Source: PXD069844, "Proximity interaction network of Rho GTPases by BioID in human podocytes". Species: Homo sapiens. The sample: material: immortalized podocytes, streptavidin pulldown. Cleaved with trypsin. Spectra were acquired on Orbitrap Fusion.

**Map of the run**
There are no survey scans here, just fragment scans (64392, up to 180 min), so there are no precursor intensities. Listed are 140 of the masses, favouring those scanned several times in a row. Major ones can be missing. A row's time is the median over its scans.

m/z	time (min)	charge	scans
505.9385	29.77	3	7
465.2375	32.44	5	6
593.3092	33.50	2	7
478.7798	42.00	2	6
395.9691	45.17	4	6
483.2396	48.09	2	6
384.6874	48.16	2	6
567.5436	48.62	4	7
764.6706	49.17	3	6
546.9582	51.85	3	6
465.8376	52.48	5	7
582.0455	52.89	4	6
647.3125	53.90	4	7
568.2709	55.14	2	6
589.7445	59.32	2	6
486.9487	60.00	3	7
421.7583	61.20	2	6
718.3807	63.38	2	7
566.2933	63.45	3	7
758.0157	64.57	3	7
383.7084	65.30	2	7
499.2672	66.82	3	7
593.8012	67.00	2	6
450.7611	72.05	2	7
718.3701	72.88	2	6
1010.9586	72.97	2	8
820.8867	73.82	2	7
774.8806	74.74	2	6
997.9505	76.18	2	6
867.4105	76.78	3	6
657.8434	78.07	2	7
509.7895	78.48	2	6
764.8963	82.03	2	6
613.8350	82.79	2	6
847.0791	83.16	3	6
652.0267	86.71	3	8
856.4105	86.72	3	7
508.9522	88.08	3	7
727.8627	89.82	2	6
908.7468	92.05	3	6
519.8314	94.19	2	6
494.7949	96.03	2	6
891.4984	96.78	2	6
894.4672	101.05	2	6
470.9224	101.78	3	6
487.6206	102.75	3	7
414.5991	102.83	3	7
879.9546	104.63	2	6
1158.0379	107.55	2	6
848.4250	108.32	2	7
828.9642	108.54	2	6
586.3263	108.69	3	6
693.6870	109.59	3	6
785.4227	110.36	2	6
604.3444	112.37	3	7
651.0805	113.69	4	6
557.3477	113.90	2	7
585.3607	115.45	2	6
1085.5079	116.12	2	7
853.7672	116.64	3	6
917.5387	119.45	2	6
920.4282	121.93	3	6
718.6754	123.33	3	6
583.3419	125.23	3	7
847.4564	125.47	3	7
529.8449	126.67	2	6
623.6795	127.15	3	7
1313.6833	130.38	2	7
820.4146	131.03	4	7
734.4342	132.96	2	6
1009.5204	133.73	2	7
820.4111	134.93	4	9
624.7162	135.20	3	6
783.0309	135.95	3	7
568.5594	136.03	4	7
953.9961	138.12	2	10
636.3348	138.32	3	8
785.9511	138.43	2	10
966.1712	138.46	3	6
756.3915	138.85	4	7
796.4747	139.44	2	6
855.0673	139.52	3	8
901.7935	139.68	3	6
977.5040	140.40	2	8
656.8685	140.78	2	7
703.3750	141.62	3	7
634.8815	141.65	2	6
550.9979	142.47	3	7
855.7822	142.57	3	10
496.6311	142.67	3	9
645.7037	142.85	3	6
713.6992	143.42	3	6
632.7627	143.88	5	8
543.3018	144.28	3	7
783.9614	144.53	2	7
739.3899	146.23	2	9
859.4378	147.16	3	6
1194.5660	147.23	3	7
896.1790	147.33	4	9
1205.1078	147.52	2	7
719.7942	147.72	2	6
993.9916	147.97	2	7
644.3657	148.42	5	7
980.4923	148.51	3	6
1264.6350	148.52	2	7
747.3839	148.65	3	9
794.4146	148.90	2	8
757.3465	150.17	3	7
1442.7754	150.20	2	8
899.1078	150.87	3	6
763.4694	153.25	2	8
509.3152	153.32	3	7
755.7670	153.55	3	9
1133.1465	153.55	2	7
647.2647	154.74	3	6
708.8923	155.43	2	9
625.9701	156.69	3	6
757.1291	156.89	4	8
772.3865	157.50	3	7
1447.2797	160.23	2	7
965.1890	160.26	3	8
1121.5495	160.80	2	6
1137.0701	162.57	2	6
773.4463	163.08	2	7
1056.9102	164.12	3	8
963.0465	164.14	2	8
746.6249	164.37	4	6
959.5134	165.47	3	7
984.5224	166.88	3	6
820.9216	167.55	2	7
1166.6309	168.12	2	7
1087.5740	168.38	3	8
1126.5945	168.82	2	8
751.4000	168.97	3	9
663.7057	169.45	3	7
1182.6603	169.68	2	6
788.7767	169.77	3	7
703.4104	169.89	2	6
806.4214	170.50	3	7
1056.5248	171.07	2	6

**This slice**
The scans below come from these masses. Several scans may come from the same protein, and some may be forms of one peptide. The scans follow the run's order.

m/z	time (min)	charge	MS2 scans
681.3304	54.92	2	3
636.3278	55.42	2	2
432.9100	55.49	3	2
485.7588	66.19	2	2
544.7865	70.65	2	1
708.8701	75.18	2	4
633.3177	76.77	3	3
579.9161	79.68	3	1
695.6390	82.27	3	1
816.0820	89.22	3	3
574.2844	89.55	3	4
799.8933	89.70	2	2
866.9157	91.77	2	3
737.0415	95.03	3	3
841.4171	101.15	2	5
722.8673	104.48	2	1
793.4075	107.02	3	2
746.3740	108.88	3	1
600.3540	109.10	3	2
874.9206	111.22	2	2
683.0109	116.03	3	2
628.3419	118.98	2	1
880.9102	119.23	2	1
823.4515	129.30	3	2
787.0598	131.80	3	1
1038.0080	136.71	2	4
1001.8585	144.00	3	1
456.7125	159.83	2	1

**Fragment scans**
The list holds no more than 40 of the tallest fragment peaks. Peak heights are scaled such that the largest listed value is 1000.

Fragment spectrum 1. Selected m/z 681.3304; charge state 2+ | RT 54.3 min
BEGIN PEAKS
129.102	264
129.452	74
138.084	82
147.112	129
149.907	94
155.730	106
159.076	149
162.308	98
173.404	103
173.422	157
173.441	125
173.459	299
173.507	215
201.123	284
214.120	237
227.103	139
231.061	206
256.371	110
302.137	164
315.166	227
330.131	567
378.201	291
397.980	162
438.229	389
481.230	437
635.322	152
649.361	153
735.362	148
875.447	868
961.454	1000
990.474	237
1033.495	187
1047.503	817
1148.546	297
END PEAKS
Fragment matches:
| m/z | ion |
|---|---|
| 147.112 | y1 +K |
| 378.201 | y4 +SGS |
| 649.361 | y7 +ASI |
| 875.447 | y9 +PE |
| 438.229 | y9²⁺ |
| 990.474 | y10 +S[Formyl] |
| 1047.503 | y11 +G |
| 1148.546 | y12 +T |
| 214.120 | b3 +GGV |
| 315.166 | b4 +T |
| 129.102 | y1-H2O |
| 159.076 | int TG |
| 201.123 | int VT |
| 227.103 | int PE |
Putative peptide: GGVTGS[Formyl]PEASISGSK 90%

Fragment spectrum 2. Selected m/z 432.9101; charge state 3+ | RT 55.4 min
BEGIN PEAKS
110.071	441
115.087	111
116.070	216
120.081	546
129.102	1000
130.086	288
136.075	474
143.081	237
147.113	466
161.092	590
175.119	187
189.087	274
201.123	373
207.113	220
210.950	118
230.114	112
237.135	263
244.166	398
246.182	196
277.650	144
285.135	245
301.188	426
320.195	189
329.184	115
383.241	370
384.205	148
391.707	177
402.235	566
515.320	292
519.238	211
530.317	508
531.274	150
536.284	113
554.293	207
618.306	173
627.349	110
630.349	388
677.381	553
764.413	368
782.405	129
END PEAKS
Fragment matches:
| m/z | ion |
|---|---|
| 147.113 | y1 +K |
| 244.166 | y2 +P |
| 301.188 | y3 +G |
| 402.235 | y4 +T |
| 515.320 | y5 +I |
| 630.349 | y6 +D |
| 554.293 | b5 |
| 277.650 | b5²⁺ |
| 782.405 | b7 +ID |
| 391.707 | b7²⁺ |
| 129.102 | y1-H2O |
| 130.086 | y1-NH3 |
| 536.284 | b5-H2O |
Putative peptide: [Formyl]-GKKPDIDITGPK 80%

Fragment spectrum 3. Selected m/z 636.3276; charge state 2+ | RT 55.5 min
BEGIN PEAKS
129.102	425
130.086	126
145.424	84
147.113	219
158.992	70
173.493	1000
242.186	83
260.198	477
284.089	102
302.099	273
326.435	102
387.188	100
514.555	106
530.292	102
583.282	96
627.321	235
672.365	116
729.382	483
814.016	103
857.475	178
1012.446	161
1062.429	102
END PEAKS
Fragment matches:
| m/z | ion |
|---|---|
| 147.113 | y1 +K |
| 260.198 | y2 +I |
| 672.365 | y6 |
| 729.382 | y7 +G |
| 857.475 | y8 +K |
| 302.099 | b3 +EGD |
| 1012.446 | b10 |
| 129.102 | y1-H2O |
| 130.086 | y1-NH3 |
| 242.186 | y2-H2O |
| 284.089 | b3-H2O |
| 583.282 | b6-NH3 |
| 627.321 | precursor-H2O²⁺ |
Putative peptide: EGDLKGPEADIK 99%

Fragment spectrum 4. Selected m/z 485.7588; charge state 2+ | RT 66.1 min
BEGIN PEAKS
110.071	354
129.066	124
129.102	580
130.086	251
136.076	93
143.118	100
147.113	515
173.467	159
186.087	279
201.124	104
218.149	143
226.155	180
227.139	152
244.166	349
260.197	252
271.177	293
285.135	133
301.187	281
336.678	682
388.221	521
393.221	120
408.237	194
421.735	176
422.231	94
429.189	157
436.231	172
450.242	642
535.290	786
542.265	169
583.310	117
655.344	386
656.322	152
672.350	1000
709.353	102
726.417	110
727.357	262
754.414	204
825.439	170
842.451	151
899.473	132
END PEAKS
Fragment matches:
| m/z | ion |
|---|---|
| 147.113 | y1 +K |
| 244.166 | y2 +P |
| 301.187 | y3 +G |
| 388.221 | y4 +S |
| 535.290 | y5 +F |
| 672.350 | y6 +H |
| 336.678 | y6²⁺ |
| 393.221 | y7²⁺ +L |
| 842.451 | y8 +G |
| 421.735 | y8²⁺ |
| 899.473 | y9 +G |
| 450.242 | y9²⁺ |
| 129.066 | b2 +AG |
| 186.087 | b3 +G |
| 436.231 | b5 +LH |
| 583.310 | b6 +F |
| 727.357 | b8 +SG |
| 129.102 | y1-H2O |
| 130.086 | y1-NH3 |
| 226.155 | y2-H2O |
| 227.139 | y2-NH3 |
| 825.439 | y8-NH3 |
| 709.353 | b8-H2O |
| 408.237 | a5 |
| 285.135 | int HF |
| 429.189 | int HFSG |
| 110.071 | Imm-H |
Putative peptide: AGGLHFSGPK 99%

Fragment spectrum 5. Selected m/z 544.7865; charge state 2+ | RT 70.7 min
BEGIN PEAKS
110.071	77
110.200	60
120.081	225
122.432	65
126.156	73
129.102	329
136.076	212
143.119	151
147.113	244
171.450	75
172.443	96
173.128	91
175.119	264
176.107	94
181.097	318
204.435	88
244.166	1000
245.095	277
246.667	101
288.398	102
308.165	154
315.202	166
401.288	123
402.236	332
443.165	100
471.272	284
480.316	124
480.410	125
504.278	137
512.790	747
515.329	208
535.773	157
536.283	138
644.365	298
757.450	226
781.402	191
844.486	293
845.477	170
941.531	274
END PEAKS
Fragment matches:
| m/z | ion |
|---|---|
| 147.113 | y1 +K |
| 244.166 | y2 +P |
| 315.202 | y3 +A |
| 402.236 | y4 +S |
| 515.329 | y5 +I |
| 644.365 | y6 +E |
| 757.450 | y7 +L |
| 844.486 | y8 +S |
| 941.531 | y9 +P |
| 471.272 | y9²⁺ |
| 245.095 | b2 +M[Oxidation]P |
| 129.102 | y1-H2O |
| 181.097 | b2-CH4SO |
| 512.790 | precursor-CH4SO²⁺ |
| 535.773 | precursor-H2O²⁺ |
| 536.283 | precursor-NH3²⁺ |
Putative peptide: M[Oxidation]PSLEISAPK 99%

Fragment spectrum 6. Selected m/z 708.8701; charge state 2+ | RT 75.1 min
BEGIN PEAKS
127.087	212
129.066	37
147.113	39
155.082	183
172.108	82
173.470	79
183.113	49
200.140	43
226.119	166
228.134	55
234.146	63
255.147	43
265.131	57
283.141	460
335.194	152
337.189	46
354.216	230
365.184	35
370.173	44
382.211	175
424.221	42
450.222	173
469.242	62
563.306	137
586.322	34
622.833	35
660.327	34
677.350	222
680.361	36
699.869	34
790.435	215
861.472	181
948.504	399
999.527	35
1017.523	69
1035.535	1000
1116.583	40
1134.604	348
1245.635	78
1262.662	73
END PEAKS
Fragment matches:
| m/z | ion |
|---|---|
| 147.113 | y1 +K |
| 234.146 | y2 +S |
| 335.194 | y3 +T |
| 450.222 | y4 +D |
| 563.306 | y5 +L |
| 677.350 | y6 +N |
| 790.435 | y7 +L |
| 861.472 | y8 +A |
| 948.504 | y9 +S |
| 1035.535 | y10 +S |
| 1134.604 | y11 +V |
| 1262.662 | y12 +Q |
| 680.361 | y13²⁺ +P |
| 155.082 | b2 +GP |
| 283.141 | b3 +Q |
| 382.211 | b4 +V |
| 469.242 | b5 +S |
| 660.327 | y6-NH3 |
| 1017.523 | y10-H2O |
| 1245.635 | y12-NH3 |
| 622.833 | y12-H2O²⁺ |
| 265.131 | b3-H2O |
| 365.184 | b4-NH3 |
| 127.087 | a2 |
| 255.147 | a3 |
| 354.216 | a4 |
| 699.869 | precursor-H2O²⁺ |
| 200.140 | int QV-CO |
| 226.119 | int PQ |
| 228.134 | int QV |
Putative peptide: GPQVSSALNLDTSK 99%

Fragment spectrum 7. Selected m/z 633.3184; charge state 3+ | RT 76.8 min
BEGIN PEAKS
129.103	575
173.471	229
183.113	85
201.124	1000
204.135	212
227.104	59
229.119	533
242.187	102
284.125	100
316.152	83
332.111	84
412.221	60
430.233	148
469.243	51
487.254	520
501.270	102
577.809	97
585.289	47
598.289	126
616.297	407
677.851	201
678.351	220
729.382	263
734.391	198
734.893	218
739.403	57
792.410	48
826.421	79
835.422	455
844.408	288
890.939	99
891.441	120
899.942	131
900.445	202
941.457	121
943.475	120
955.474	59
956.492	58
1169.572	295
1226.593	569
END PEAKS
Fragment matches:
| m/z | ion |
|---|---|
| 204.135 | y2 +GK |
| 430.233 | y4 +PE |
| 487.254 | y5 +G |
| 616.297 | y6 +E |
| 844.408 | y8 +DI |
| 943.475 | y9 +V |
| 1226.593 | y12 +GPE |
| 677.851 | y13²⁺ +K |
| 734.391 | y14²⁺ +L |
| 835.422 | y16²⁺ +SD |
| 899.942 | y17²⁺ +E |
| 229.119 | b2 +VE |
| 316.152 | b3 +S |
| 729.382 | b7 |
| 955.474 | b9 +PE |
| 1169.572 | b11 +VD |
| 585.289 | b11²⁺ |
| 129.103 | y1-H2O |
| 412.221 | y4-H2O |
| 469.243 | y5-H2O |
| 598.289 | y6-H2O |
| 890.939 | y17-H2O²⁺ |
| 201.124 | a2 |
| 227.104 | int PE |
| 242.187 | int LK |
| 284.125 | int GPE |
| 332.111 | int ESD |
| 678.351 | y13²⁺ M+1 |
| 734.893 | y14²⁺ M+1 |
| 891.441 | y17-H2O²⁺ M+1 |
| 900.445 | y17²⁺ M+1 |
Putative peptide: VESDLKGPEVDIEGPEGK 99%

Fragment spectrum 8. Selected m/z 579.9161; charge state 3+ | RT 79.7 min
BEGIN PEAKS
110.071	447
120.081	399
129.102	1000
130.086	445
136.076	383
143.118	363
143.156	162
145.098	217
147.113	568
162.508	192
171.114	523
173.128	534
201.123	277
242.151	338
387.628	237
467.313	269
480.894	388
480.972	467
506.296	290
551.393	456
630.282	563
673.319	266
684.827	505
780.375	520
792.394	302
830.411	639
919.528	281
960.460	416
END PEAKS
Fragment matches: none
Putative peptide: unidentified

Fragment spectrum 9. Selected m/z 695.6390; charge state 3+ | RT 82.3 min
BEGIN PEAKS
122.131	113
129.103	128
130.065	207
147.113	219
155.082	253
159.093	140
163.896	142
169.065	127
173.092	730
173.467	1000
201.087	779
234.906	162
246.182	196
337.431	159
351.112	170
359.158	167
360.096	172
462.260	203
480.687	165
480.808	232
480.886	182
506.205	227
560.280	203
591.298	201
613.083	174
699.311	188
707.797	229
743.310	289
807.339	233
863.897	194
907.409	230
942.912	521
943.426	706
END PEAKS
Fragment matches:
| m/z | ion |
|---|---|
| 147.113 | y1 +K |
| 246.182 | y2 +V |
| 462.260 | y4 +SE |
| 591.298 | y5 +E |
| 707.797 | y13²⁺ |
| 743.310 | y14²⁺ +A |
| 807.339 | y15²⁺ +Q |
| 863.897 | y16²⁺ +I |
| 907.409 | y17²⁺ +S |
| 942.912 | y18²⁺ +A |
| 201.087 | b2 +AE |
| 359.158 | b4 +AS |
| 129.103 | y1-H2O |
| 173.092 | a2 |
| 159.093 | Imm-W |
Putative peptide: AEASIQAGAGDGEWEESEVK, carrying a sodium ion in place of a proton (+21.982 Da) at an undetermined site 90%

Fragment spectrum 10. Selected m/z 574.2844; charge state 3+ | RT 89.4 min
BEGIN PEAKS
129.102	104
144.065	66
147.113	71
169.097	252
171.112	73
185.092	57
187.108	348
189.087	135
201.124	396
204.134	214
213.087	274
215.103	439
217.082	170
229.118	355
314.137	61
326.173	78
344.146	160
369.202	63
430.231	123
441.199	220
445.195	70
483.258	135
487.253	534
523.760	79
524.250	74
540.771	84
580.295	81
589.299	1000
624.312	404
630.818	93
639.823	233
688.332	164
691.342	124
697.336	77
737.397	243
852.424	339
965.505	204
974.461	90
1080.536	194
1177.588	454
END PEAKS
Fragment matches:
| m/z | ion |
|---|---|
| 147.113 | y1 +K |
| 204.134 | y2 +G |
| 430.231 | y4 +PE |
| 487.253 | y5 +G |
| 624.312 | y6 +H |
| 737.397 | y7 +I |
| 369.202 | y7²⁺ |
| 852.424 | y8 +D |
| 965.505 | y9 +I |
| 483.258 | y9²⁺ |
| 1080.536 | y10 +D |
| 540.771 | y10²⁺ |
| 1177.588 | y11 +P |
| 589.299 | y11²⁺ |
| 639.823 | y12²⁺ +T |
| 697.336 | y13²⁺ +D |
| 215.103 | b2 +VD |
| 129.102 | y1-H2O |
| 580.295 | y11-H2O²⁺ |
| 630.818 | y12-H2O²⁺ |
| 688.332 | y13-H2O²⁺ |
| 187.108 | a2 |
| 185.092 | int PD-CO |
| 189.087 | int DT-CO |
| 201.124 | int DI-CO |
| 213.087 | int PD |
| 217.082 | int DT |
| 229.118 | int DI |
| 314.137 | int DTP |
| 326.173 | int PDI |
| 344.146 | int DID |
| 441.199 | int PDID |
| 445.195 | int DIDT |
| 691.342 | int PDIDIH |
Putative peptide: VDIDTPDIDIHGPEGK 99%

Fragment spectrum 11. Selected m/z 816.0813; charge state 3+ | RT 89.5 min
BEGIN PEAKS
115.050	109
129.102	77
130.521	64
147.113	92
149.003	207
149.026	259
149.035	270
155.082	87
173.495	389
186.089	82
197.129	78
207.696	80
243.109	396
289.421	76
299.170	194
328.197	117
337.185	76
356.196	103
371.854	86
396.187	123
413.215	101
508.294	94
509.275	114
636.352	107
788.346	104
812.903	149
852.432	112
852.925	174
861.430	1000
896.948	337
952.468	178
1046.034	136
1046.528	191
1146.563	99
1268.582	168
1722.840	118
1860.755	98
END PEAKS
Fragment matches:
| m/z | ion |
|---|---|
| 147.113 | y1 +K |
| 1268.582 | y13 |
| 812.903 | y17²⁺ |
| 861.430 | y18²⁺ +P |
| 896.948 | y19²⁺ +A |
| 1046.034 | y22²⁺ +GLQ |
| 115.050 | b2 +GG |
| 243.109 | b3 +Q |
| 356.196 | b4 +I |
| 413.215 | b5 +G |
| 129.102 | y1-H2O |
| 852.432 | y18-H2O²⁺ |
| 952.468 | y20-NH3²⁺ |
| 396.187 | b5-NH3 |
| 508.294 | b6-H2O |
| 509.275 | b6-NH3 |
| 636.352 | b7-H2O |
| 328.197 | a4 |
| 155.082 | int PG |
| 186.089 | int GQ |
| 299.170 | int GQI |
| 1046.528 | y22²⁺ M+1 |
Putative peptide: GGQIGLQAPGLSVSGPQGHLESGS[Formyl]GK 10%; GGQIGLQAPGLSVS[Formyl]GPQGHLESGSGK 10%; GGQIGLQAPGLSVSGPQGHLES[Formyl]GSGK 10%

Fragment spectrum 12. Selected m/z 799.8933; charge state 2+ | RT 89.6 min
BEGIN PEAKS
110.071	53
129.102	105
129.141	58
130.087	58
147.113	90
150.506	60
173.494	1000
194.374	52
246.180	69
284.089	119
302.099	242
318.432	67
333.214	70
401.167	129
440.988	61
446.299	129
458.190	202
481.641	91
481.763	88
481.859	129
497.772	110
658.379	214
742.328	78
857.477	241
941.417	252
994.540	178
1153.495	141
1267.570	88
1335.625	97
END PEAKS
Fragment matches:
| m/z | ion |
|---|---|
| 147.113 | y1 +K |
| 246.180 | y2 +V |
| 333.214 | y3 +S |
| 446.299 | y4 +I |
| 658.379 | y6 +PD |
| 857.477 | y9 +GAA |
| 994.540 | y10 +H |
| 497.772 | y10²⁺ |
| 302.099 | b3 +[Formyl]-GSE |
| 401.167 | b4 +V |
| 458.190 | b5 +G |
| 941.417 | b10 |
| 1153.495 | b12 +PD |
| 129.102 | y1-H2O |
| 130.087 | y1-NH3 |
| 284.089 | b3-H2O |
| 110.071 | Imm-H |
Putative peptide: [Formyl]-GSEVGFHGAAPDISVK 85%

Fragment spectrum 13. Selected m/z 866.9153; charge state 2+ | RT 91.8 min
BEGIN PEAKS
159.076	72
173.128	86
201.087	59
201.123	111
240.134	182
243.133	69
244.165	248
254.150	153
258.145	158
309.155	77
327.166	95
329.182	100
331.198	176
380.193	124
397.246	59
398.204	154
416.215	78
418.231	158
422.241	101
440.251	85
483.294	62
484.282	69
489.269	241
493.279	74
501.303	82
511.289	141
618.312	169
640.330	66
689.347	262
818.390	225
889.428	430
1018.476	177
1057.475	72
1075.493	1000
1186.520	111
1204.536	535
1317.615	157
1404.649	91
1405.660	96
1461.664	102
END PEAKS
Fragment matches:
| m/z | ion |
|---|---|
| 244.165 | y2 +PK |
| 331.198 | y3 +S |
| 418.231 | y4 +S |
| 489.269 | y5 +A |
| 618.312 | y6 +E |
| 689.347 | y7 +A |
| 818.390 | y8 +E |
| 889.428 | y9 +A |
| 1018.476 | y10 +E |
| 1075.493 | y11 +G |
| 1204.536 | y12 +E |
| 1317.615 | y13 +L |
| 1404.649 | y14 +S |
| 1461.664 | y15 +G |
| 159.076 | b2 +AS |
| 329.182 | b4 +LG |
| 416.215 | b5 +S |
| 1057.475 | y11-H2O |
| 1186.520 | y12-H2O |
| 254.150 | b3-H2O |
| 398.204 | b5-H2O |
| 511.289 | b6-H2O |
| 640.330 | b7-H2O |
| 173.128 | int SL-CO |
| 201.087 | int EA |
| 201.123 | int SL |
| 240.134 | int SLG-H2O |
| 243.133 | int LE |
| 258.145 | int SLG |
| 1405.660 | y14 M+1 |
Putative peptide: ASLGSLEGEAEAEASSPK 99%

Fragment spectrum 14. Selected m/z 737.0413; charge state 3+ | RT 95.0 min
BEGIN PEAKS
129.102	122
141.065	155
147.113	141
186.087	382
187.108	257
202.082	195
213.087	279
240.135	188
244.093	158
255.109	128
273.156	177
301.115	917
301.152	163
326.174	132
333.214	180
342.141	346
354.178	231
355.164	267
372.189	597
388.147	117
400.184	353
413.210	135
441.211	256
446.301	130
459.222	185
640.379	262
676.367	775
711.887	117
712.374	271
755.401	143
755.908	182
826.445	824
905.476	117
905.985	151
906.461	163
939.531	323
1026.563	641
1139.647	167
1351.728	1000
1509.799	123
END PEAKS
Fragment matches:
| m/z | ion |
|---|---|
| 147.113 | y1 +K |
| 333.214 | y3 +SV |
| 446.301 | y4 +L |
| 640.379 | y6 +GH |
| 826.445 | y8 +GE |
| 939.531 | y9 +L |
| 1026.563 | y10 +S |
| 1139.647 | y11 +I |
| 1351.728 | y13 +PD |
| 676.367 | y13²⁺ |
| 711.887 | y14²⁺ +A |
| 1509.799 | y15 +S |
| 755.401 | y15²⁺ |
| 905.476 | y19²⁺ |
| 186.087 | b3 +GGA |
| 301.115 | b4 +D |
| 400.184 | b5 +V |
| 129.102 | y1-H2O |
| 372.189 | a5 |
| 187.108 | int VS |
| 202.082 | int SGG |
| 213.087 | int PD |
| 244.093 | int GAD |
| 301.152 | int VSGG |
| 326.174 | int PDI |
| 755.908 | y15²⁺ M+1 |
| 905.985 | y19²⁺ M+1 |
Putative peptide: GGADVSGGVSAPDISLGEGHLSVK 99%

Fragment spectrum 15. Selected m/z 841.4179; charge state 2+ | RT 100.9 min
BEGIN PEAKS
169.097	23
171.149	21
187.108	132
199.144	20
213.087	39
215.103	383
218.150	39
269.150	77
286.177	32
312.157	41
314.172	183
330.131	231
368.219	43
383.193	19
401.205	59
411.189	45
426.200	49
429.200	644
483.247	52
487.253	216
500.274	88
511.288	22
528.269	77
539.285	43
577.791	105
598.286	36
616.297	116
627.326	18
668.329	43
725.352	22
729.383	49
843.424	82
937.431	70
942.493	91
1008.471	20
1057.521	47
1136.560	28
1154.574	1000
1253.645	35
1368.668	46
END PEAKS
Fragment matches:
| m/z | ion |
|---|---|
| 218.150 | y2 +AK |
| 487.253 | y5 +GPD |
| 616.297 | y6 +E |
| 729.383 | y7 +I |
| 843.424 | y8 +N |
| 942.493 | y9 +V |
| 1057.521 | y10 +D |
| 1154.574 | y11 +P |
| 577.791 | y11²⁺ |
| 1253.645 | y12 +V |
| 627.326 | y12²⁺ |
| 1368.668 | y13 +D |
| 215.103 | b2 +VD |
| 314.172 | b3 +V |
| 429.200 | b4 +D |
| 528.269 | b5 +V |
| 598.286 | y6-H2O |
| 1136.560 | y11-H2O |
| 411.189 | b4-H2O |
| 187.108 | a2 |
| 286.177 | a3 |
| 401.205 | a4 |
| 500.274 | a5 |
| 213.087 | int PD |
| 312.157 | int DVP |
| 330.131 | int DVD |
| 426.200 | int PDVN |
| 539.285 | int PDVNI |
| 668.329 | int PDVNIE |
Putative peptide: VDVDVPDVNIEGPDAK 99%

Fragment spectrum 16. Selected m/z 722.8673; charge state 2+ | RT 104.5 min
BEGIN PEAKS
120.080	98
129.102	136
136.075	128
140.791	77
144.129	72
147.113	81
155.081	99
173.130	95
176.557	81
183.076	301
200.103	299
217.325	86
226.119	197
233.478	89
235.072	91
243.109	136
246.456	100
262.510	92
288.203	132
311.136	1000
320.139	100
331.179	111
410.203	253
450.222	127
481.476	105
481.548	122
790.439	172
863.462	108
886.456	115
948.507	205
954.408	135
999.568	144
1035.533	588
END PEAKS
Compared with scan 6, the neutral mass is about 27.99 Da heavier. Shared peaks include scan 6's y1, y4, y7, y9 and y10. Moved by the same mass: scan 6's b2 to 183.076, b3 to 311.136, b4 to 410.203.
Fragment matches:
| m/z | ion |
|---|---|
| 147.113 | y1 +K |
| 450.222 | y4 +DTS |
| 790.439 | y7 +LNL |
| 948.507 | y9 +SA |
| 1035.533 | y10 +S |
| 183.076 | b2 +[Formyl]-GP |
| 311.136 | b3 +Q |
| 410.203 | b4 +V |
| 129.102 | y1-H2O |
| 155.081 | a2 |
| 226.119 | int PQ |
Putative peptide: [Formyl]-GPQVSSALNLDTSK 85%

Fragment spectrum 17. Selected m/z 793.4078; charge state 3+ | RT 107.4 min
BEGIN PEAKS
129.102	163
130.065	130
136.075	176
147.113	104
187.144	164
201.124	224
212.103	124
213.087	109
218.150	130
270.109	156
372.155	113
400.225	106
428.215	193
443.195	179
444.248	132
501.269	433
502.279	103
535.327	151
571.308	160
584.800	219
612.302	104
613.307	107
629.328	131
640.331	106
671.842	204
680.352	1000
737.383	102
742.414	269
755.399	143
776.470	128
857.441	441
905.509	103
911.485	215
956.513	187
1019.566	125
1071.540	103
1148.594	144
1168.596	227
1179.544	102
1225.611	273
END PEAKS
Fragment matches:
| m/z | ion |
|---|---|
| 147.113 | y1 +K |
| 218.150 | y2 +A |
| 444.248 | y4 +PE |
| 501.269 | y5 +G |
| 629.328 | y6 +Q |
| 742.414 | y7 +L |
| 857.441 | y8 +D |
| 956.513 | y9 +V |
| 1071.540 | y10 +D |
| 1168.596 | y11 +P |
| 584.800 | y11²⁺ |
| 1225.611 | y12 +G |
| 613.307 | y12²⁺ |
| 571.308 | b5 |
| 755.399 | b7 +PS |
| 911.485 | b9 +VG |
| 129.102 | y1-H2O |
| 201.124 | y2-NH3 |
| 612.302 | y6-NH3 |
| 737.383 | b7-H2O |
| 213.087 | int PD |
| 270.109 | int GPD |
Putative peptide: IK[Carboxymethyl]GDVPSVGLEGPDVDLQGPEAK 70%

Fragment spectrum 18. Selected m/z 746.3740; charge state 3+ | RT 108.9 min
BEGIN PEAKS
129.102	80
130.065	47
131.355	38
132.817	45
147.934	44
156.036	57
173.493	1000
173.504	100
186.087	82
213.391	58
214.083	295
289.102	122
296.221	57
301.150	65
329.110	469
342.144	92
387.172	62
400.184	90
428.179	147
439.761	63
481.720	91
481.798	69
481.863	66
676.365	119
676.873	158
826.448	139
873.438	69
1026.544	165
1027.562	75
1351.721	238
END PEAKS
Fragment matches:
| m/z | ion |
|---|---|
| 826.448 | y8 |
| 1351.721 | y13 |
| 676.365 | y13²⁺ |
| 214.083 | b3 +[Formyl]-GGA |
| 329.110 | b4 +D |
| 428.179 | b5 +V |
| 129.102 | y1-H2O |
| 186.087 | a3 |
| 400.184 | a5 |
| 301.150 | int VSGG |
Putative peptide: [Formyl]-GGADVSGGVSAPDISLGEGHLSVK 40%

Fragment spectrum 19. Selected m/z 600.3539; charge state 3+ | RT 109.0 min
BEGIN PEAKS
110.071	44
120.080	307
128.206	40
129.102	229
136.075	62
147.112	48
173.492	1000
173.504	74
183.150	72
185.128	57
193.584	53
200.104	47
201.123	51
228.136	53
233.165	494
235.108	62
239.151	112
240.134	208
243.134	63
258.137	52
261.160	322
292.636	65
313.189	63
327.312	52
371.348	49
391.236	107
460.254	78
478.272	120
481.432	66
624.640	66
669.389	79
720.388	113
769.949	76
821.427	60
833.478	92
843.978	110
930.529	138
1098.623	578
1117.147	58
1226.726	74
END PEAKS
Fragment matches:
| m/z | ion |
|---|---|
| 147.112 | y1 +K |
| 391.236 | y3 +PF |
| 478.272 | y4 +S |
| 720.388 | y6 +LE |
| 833.478 | y7 +L |
| 930.529 | y8 +P |
| 1098.623 | y10 +PA |
| 1226.726 | y11 +K |
| 769.949 | y14²⁺ +LAQ |
| 261.160 | b2 +IF |
| 129.102 | y1-H2O |
| 460.254 | y4-H2O |
| 669.389 | y12-NH3²⁺ |
| 233.165 | a2 |
| 185.128 | int LA |
| 200.104 | int AQ |
| 243.134 | int LE |
| 313.189 | int LAQ |
| 120.080 | Imm-F |
Putative peptide: IFLAQKPAPLLESPFK 99%

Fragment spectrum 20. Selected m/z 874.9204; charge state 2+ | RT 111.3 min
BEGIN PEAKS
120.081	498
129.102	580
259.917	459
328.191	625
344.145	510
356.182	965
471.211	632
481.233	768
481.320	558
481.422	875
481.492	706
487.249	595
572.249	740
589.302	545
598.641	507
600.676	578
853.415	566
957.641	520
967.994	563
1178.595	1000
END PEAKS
Fragment matches:
| m/z | ion |
|---|---|
| 487.249 | y5 |
| 589.302 | y11²⁺ |
| 356.182 | b3 +[Formyl]-VDI |
| 471.211 | b4 +D |
| 572.249 | b5 +T |
| 129.102 | y1-H2O |
| 328.191 | a3 |
| 344.145 | int DID |
Putative peptide: [Formyl]-VDIDTPDIDIHGPEGK 40%

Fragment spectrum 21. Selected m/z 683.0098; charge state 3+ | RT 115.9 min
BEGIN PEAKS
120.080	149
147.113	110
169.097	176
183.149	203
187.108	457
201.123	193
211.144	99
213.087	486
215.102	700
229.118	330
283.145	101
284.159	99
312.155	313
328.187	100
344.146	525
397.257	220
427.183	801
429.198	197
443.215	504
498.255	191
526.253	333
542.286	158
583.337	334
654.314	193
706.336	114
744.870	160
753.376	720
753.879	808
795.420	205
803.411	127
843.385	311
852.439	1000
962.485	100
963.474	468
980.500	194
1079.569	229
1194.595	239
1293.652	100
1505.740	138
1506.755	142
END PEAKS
Fragment matches:
| m/z | ion |
|---|---|
| 147.113 | y1 +K |
| 397.257 | y3 +HL |
| 583.337 | y4 +W |
| 795.420 | y6 +PD |
| 852.439 | y7 +G |
| 980.500 | y8 +Q |
| 1079.569 | y9 +V |
| 1194.595 | y10 +D |
| 1293.652 | y11 +V |
| 1505.740 | y13 +PD |
| 753.376 | y13²⁺ |
| 215.102 | b2 +VD |
| 328.187 | b3 +I |
| 443.215 | b4 +D |
| 542.286 | b5 +V |
| 962.485 | y8-H2O |
| 963.474 | y8-NH3 |
| 744.870 | y13-NH3²⁺ |
| 187.108 | a2 |
| 201.123 | int DI-CO |
| 213.087 | int PD |
| 229.118 | int DI |
| 312.155 | int DVP |
| 344.146 | int DID |
| 427.183 | int DVPD |
| 429.198 | int DVDV |
| 526.253 | int PDVDV |
| 654.314 | int PDVDVQ |
| 753.879 | y13²⁺ M+1 |
| 1506.755 | y13 M+1 |
Putative peptide: VDIDVPDVDVQGPDWHLK 99%

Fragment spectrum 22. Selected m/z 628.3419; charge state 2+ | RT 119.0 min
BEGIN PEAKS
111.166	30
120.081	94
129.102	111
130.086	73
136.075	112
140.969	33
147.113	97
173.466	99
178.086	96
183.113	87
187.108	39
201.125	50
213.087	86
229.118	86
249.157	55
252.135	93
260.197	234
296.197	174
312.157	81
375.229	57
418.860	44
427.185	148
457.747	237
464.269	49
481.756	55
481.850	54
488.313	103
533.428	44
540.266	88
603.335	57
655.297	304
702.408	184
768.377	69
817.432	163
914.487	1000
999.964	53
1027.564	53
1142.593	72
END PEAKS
Fragment matches:
| m/z | ion |
|---|---|
| 147.113 | y1 +K |
| 260.197 | y2 +L |
| 375.229 | y3 +D |
| 488.313 | y4 +L |
| 603.335 | y5 +D |
| 702.408 | y6 +V |
| 817.432 | y7 +D |
| 914.487 | y8 +P |
| 457.747 | y8²⁺ |
| 1027.564 | y9 +I |
| 1142.593 | y10 +S[Formyl] |
| 229.118 | b2 +IS[Formyl] |
| 768.377 | b7 |
| 129.102 | y1-H2O |
| 130.086 | y1-NH3 |
| 201.125 | a2 |
| 213.087 | int PD |
| 312.157 | int PDV |
| 427.185 | int PDVD |
| 540.266 | int PDVDL |
| 655.297 | int PDVDLD |
Putative peptide: IS[Formyl]IPDVDLDLK 65%; [Formyl]-ISIPDVDLDLK 20%

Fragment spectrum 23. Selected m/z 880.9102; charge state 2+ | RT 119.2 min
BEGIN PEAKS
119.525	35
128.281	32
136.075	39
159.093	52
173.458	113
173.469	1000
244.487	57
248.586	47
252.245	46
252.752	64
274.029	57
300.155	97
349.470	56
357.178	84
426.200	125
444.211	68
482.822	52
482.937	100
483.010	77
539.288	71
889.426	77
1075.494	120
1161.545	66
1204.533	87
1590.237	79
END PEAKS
Fragment matches:
| m/z | ion |
|---|---|
| 889.426 | y9 |
| 1075.494 | y11 +GE |
| 1204.533 | y12 +E |
| 300.155 | b3 +[Formyl]-ASL |
| 357.178 | b4 +G |
| 444.211 | b5 +S |
| 426.200 | b5-H2O |
| 539.288 | b6-H2O |
Putative peptide: [Formyl]-ASLGSLEGEAEAEASSPK 35%

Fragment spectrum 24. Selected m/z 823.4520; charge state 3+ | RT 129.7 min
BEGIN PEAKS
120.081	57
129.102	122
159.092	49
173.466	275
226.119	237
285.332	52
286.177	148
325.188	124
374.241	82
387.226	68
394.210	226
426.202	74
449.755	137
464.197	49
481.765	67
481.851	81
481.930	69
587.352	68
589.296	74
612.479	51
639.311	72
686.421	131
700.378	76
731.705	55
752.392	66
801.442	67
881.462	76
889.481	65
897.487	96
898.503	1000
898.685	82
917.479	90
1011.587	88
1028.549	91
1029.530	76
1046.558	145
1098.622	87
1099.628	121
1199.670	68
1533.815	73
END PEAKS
Fragment matches:
| m/z | ion |
|---|---|
| 374.241 | y3 +NLK |
| 587.352 | y5 +NV |
| 686.421 | y6 +V |
| 801.442 | y7 +D |
| 898.503 | y8 +P |
| 449.755 | y8²⁺ |
| 1011.587 | y9 +I |
| 1098.622 | y10 +S |
| 286.177 | b2 +VK[Carboxymethyl] |
| 387.226 | b3 +T |
| 1046.558 | b10 |
| 129.102 | y1-H2O |
| 1028.549 | b10-H2O |
| 1029.530 | b10-NH3 |
| 226.119 | int PQ |
| 325.188 | int PQV |
| 426.202 | int PDVN |
| 639.311 | int PDVNVN |
| 120.081 | Imm-F |
Putative peptide: VK[Carboxymethyl]TPSFGISAPQVSIPDVNVNLK 40%

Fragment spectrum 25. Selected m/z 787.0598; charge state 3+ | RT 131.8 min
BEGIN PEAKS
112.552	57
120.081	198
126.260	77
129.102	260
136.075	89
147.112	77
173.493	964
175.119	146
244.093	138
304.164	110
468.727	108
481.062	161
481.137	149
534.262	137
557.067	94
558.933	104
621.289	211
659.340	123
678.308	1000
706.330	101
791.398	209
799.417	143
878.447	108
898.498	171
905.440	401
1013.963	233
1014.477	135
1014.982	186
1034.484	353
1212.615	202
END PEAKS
Fragment matches:
| m/z | ion |
|---|---|
| 175.119 | y1 +R |
| 304.164 | y2 +E |
| 534.262 | y4 +TE |
| 621.289 | y5 +S |
| 678.308 | y6 +G |
| 791.398 | y7 +L |
| 905.440 | y8 +N |
| 1034.484 | y9 +E |
| 799.417 | b7 |
| 898.498 | b8 +V |
| 1212.615 | b11 +ANE |
| 244.093 | int NE |
Putative peptide: LKDEIAEVANEIENLGSTEER 99%

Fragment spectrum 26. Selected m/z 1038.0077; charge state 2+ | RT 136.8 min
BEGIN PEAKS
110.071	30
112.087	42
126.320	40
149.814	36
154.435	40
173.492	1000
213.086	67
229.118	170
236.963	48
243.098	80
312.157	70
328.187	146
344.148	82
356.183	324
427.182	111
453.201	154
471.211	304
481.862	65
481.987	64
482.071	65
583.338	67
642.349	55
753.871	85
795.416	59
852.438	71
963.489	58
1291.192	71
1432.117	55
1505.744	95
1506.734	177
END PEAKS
Fragment matches:
| m/z | ion |
|---|---|
| 583.338 | y4 |
| 795.416 | y6 +PD |
| 852.438 | y7 +G |
| 1505.744 | y13 |
| 243.098 | b2 +[Formyl]-VD |
| 356.183 | b3 +I |
| 471.211 | b4 +D |
| 453.201 | b4-H2O |
| 328.187 | a3 |
| 312.157 | int DVP |
| 344.148 | int DID |
| 427.182 | int DVPD |
| 110.071 | Imm-H |
Putative peptide: [Formyl]-VDIDVPDVDVQGPDWHLK 40%

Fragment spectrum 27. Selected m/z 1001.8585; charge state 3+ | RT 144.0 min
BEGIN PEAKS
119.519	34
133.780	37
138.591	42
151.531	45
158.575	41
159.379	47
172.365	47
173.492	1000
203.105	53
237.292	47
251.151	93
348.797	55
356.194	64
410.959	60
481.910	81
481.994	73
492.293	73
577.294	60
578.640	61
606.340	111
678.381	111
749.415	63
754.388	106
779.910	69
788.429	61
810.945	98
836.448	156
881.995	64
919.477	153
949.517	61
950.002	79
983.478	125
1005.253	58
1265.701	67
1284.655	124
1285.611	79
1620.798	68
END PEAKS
Fragment matches:
| m/z | ion |
|---|---|
| 678.381 | y6 |
| 749.415 | y7 +A |
| 836.448 | y8 +S |
| 983.478 | y9 +M[Oxidation] |
| 1284.655 | y12 +STI |
| 251.151 | b2 +LH |
| 492.293 | b4 +IQ |
| 606.340 | b5 +N |
| 754.388 | b13²⁺ |
| 919.477 | b8-H2O |
| 356.194 | int IQN |
Putative peptide: LHIQNPSFSQINQLVSTIM[Oxidation]SASTTTLR 90%

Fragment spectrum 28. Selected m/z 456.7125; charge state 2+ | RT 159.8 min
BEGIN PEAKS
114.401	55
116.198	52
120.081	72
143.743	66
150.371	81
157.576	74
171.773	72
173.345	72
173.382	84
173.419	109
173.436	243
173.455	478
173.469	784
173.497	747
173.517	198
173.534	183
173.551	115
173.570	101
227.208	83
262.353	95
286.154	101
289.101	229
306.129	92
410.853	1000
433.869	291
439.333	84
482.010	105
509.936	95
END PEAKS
Fragment matches: none
Putative peptide: unassigned

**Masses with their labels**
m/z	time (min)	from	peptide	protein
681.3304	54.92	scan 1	GGVTGS[Formyl]PEASISGSK	AHNAK
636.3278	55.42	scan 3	EGDLKGPEADIK	AHNAK
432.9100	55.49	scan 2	[Formyl]-GKKPDIDITGPK (uncertain)	AHNAK, if the peptide is right
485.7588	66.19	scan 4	AGGLHFSGPK	AHNAK
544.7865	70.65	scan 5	M[Oxidation]PSLEISAPK	AHNAK
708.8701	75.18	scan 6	GPQVSSALNLDTSK	AHNAK
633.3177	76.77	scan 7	VESDLKGPEVDIEGPEGK	AHNAK
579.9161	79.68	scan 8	unassigned	-
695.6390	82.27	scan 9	AEASIQAGAGDGEWEESEVK with a sodium ion in place of a proton (+21.982 Da) (unlocalised)	AHNAK
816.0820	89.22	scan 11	GGQIGLQAPGLSVSGPQGHLESGS[Formyl]GK (only a guess)	AHNAK, if the peptide is right
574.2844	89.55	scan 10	VDIDTPDIDIHGPEGK	AHNAK
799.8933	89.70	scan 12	[Formyl]-GSEVGFHGAAPDISVK	AHNAK
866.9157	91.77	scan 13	ASLGSLEGEAEAEASSPK	AHNAK
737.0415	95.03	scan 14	GGADVSGGVSAPDISLGEGHLSVK	AHNAK
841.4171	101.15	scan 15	VDVDVPDVNIEGPDAK	AHNAK
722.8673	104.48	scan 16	[Formyl]-GPQVSSALNLDTSK	AHNAK
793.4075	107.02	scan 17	IK[Carboxymethyl]GDVPSVGLEGPDVDLQGPEAK (uncertain)	AHNAK, if the peptide is right
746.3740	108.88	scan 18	[Formyl]-GGADVSGGVSAPDISLGEGHLSVK (only a guess)	AHNAK, if the peptide is right
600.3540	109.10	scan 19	IFLAQKPAPLLESPFK	AP3B1
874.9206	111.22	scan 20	[Formyl]-VDIDTPDIDIHGPEGK (only a guess)	AHNAK, if the peptide is right
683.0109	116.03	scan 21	VDIDVPDVDVQGPDWHLK	AHNAK
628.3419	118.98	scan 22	IS[Formyl]IPDVDLDLK (site uncertain)	AHNAK
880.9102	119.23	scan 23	[Formyl]-ASLGSLEGEAEAEASSPK (only a guess)	AHNAK, if the peptide is right
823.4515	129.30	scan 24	VK[Carboxymethyl]TPSFGISAPQVSIPDVNVNLK (only a guess)	AHNAK, if the peptide is right
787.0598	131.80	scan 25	LKDEIAEVANEIENLGSTEER	CYTH1
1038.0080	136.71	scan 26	[Formyl]-VDIDVPDVDVQGPDWHLK (only a guess)	AHNAK, if the peptide is right
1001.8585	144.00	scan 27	LHIQNPSFSQINQLVSTIM[Oxidation]SASTTTLR	TUBG1 (or a close relative)
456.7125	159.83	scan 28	unassigned	-

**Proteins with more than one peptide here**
- Scans 1, 3, 4, 5, 6, 7, 9, 10, 12, 13, 14, 15, 16, 21 and 22: 14 peptides of Neuroblast differentiation-associated protein AHNAK (AHNAK, Q09666). These scans cover residues 3186-3201, 4096-4111, 4170-4187, 4484-4501, 4747-4758, 4849-4859, 4906-4915, 5529-5544, 5568-5591, 5599-5612, 5614-5623, 5687-5706, 5726-5740 and 5748-5765 of its 5890 residues. Scans 2, 11, 17, 18, 20, 23, 24 and 26 may belong here too.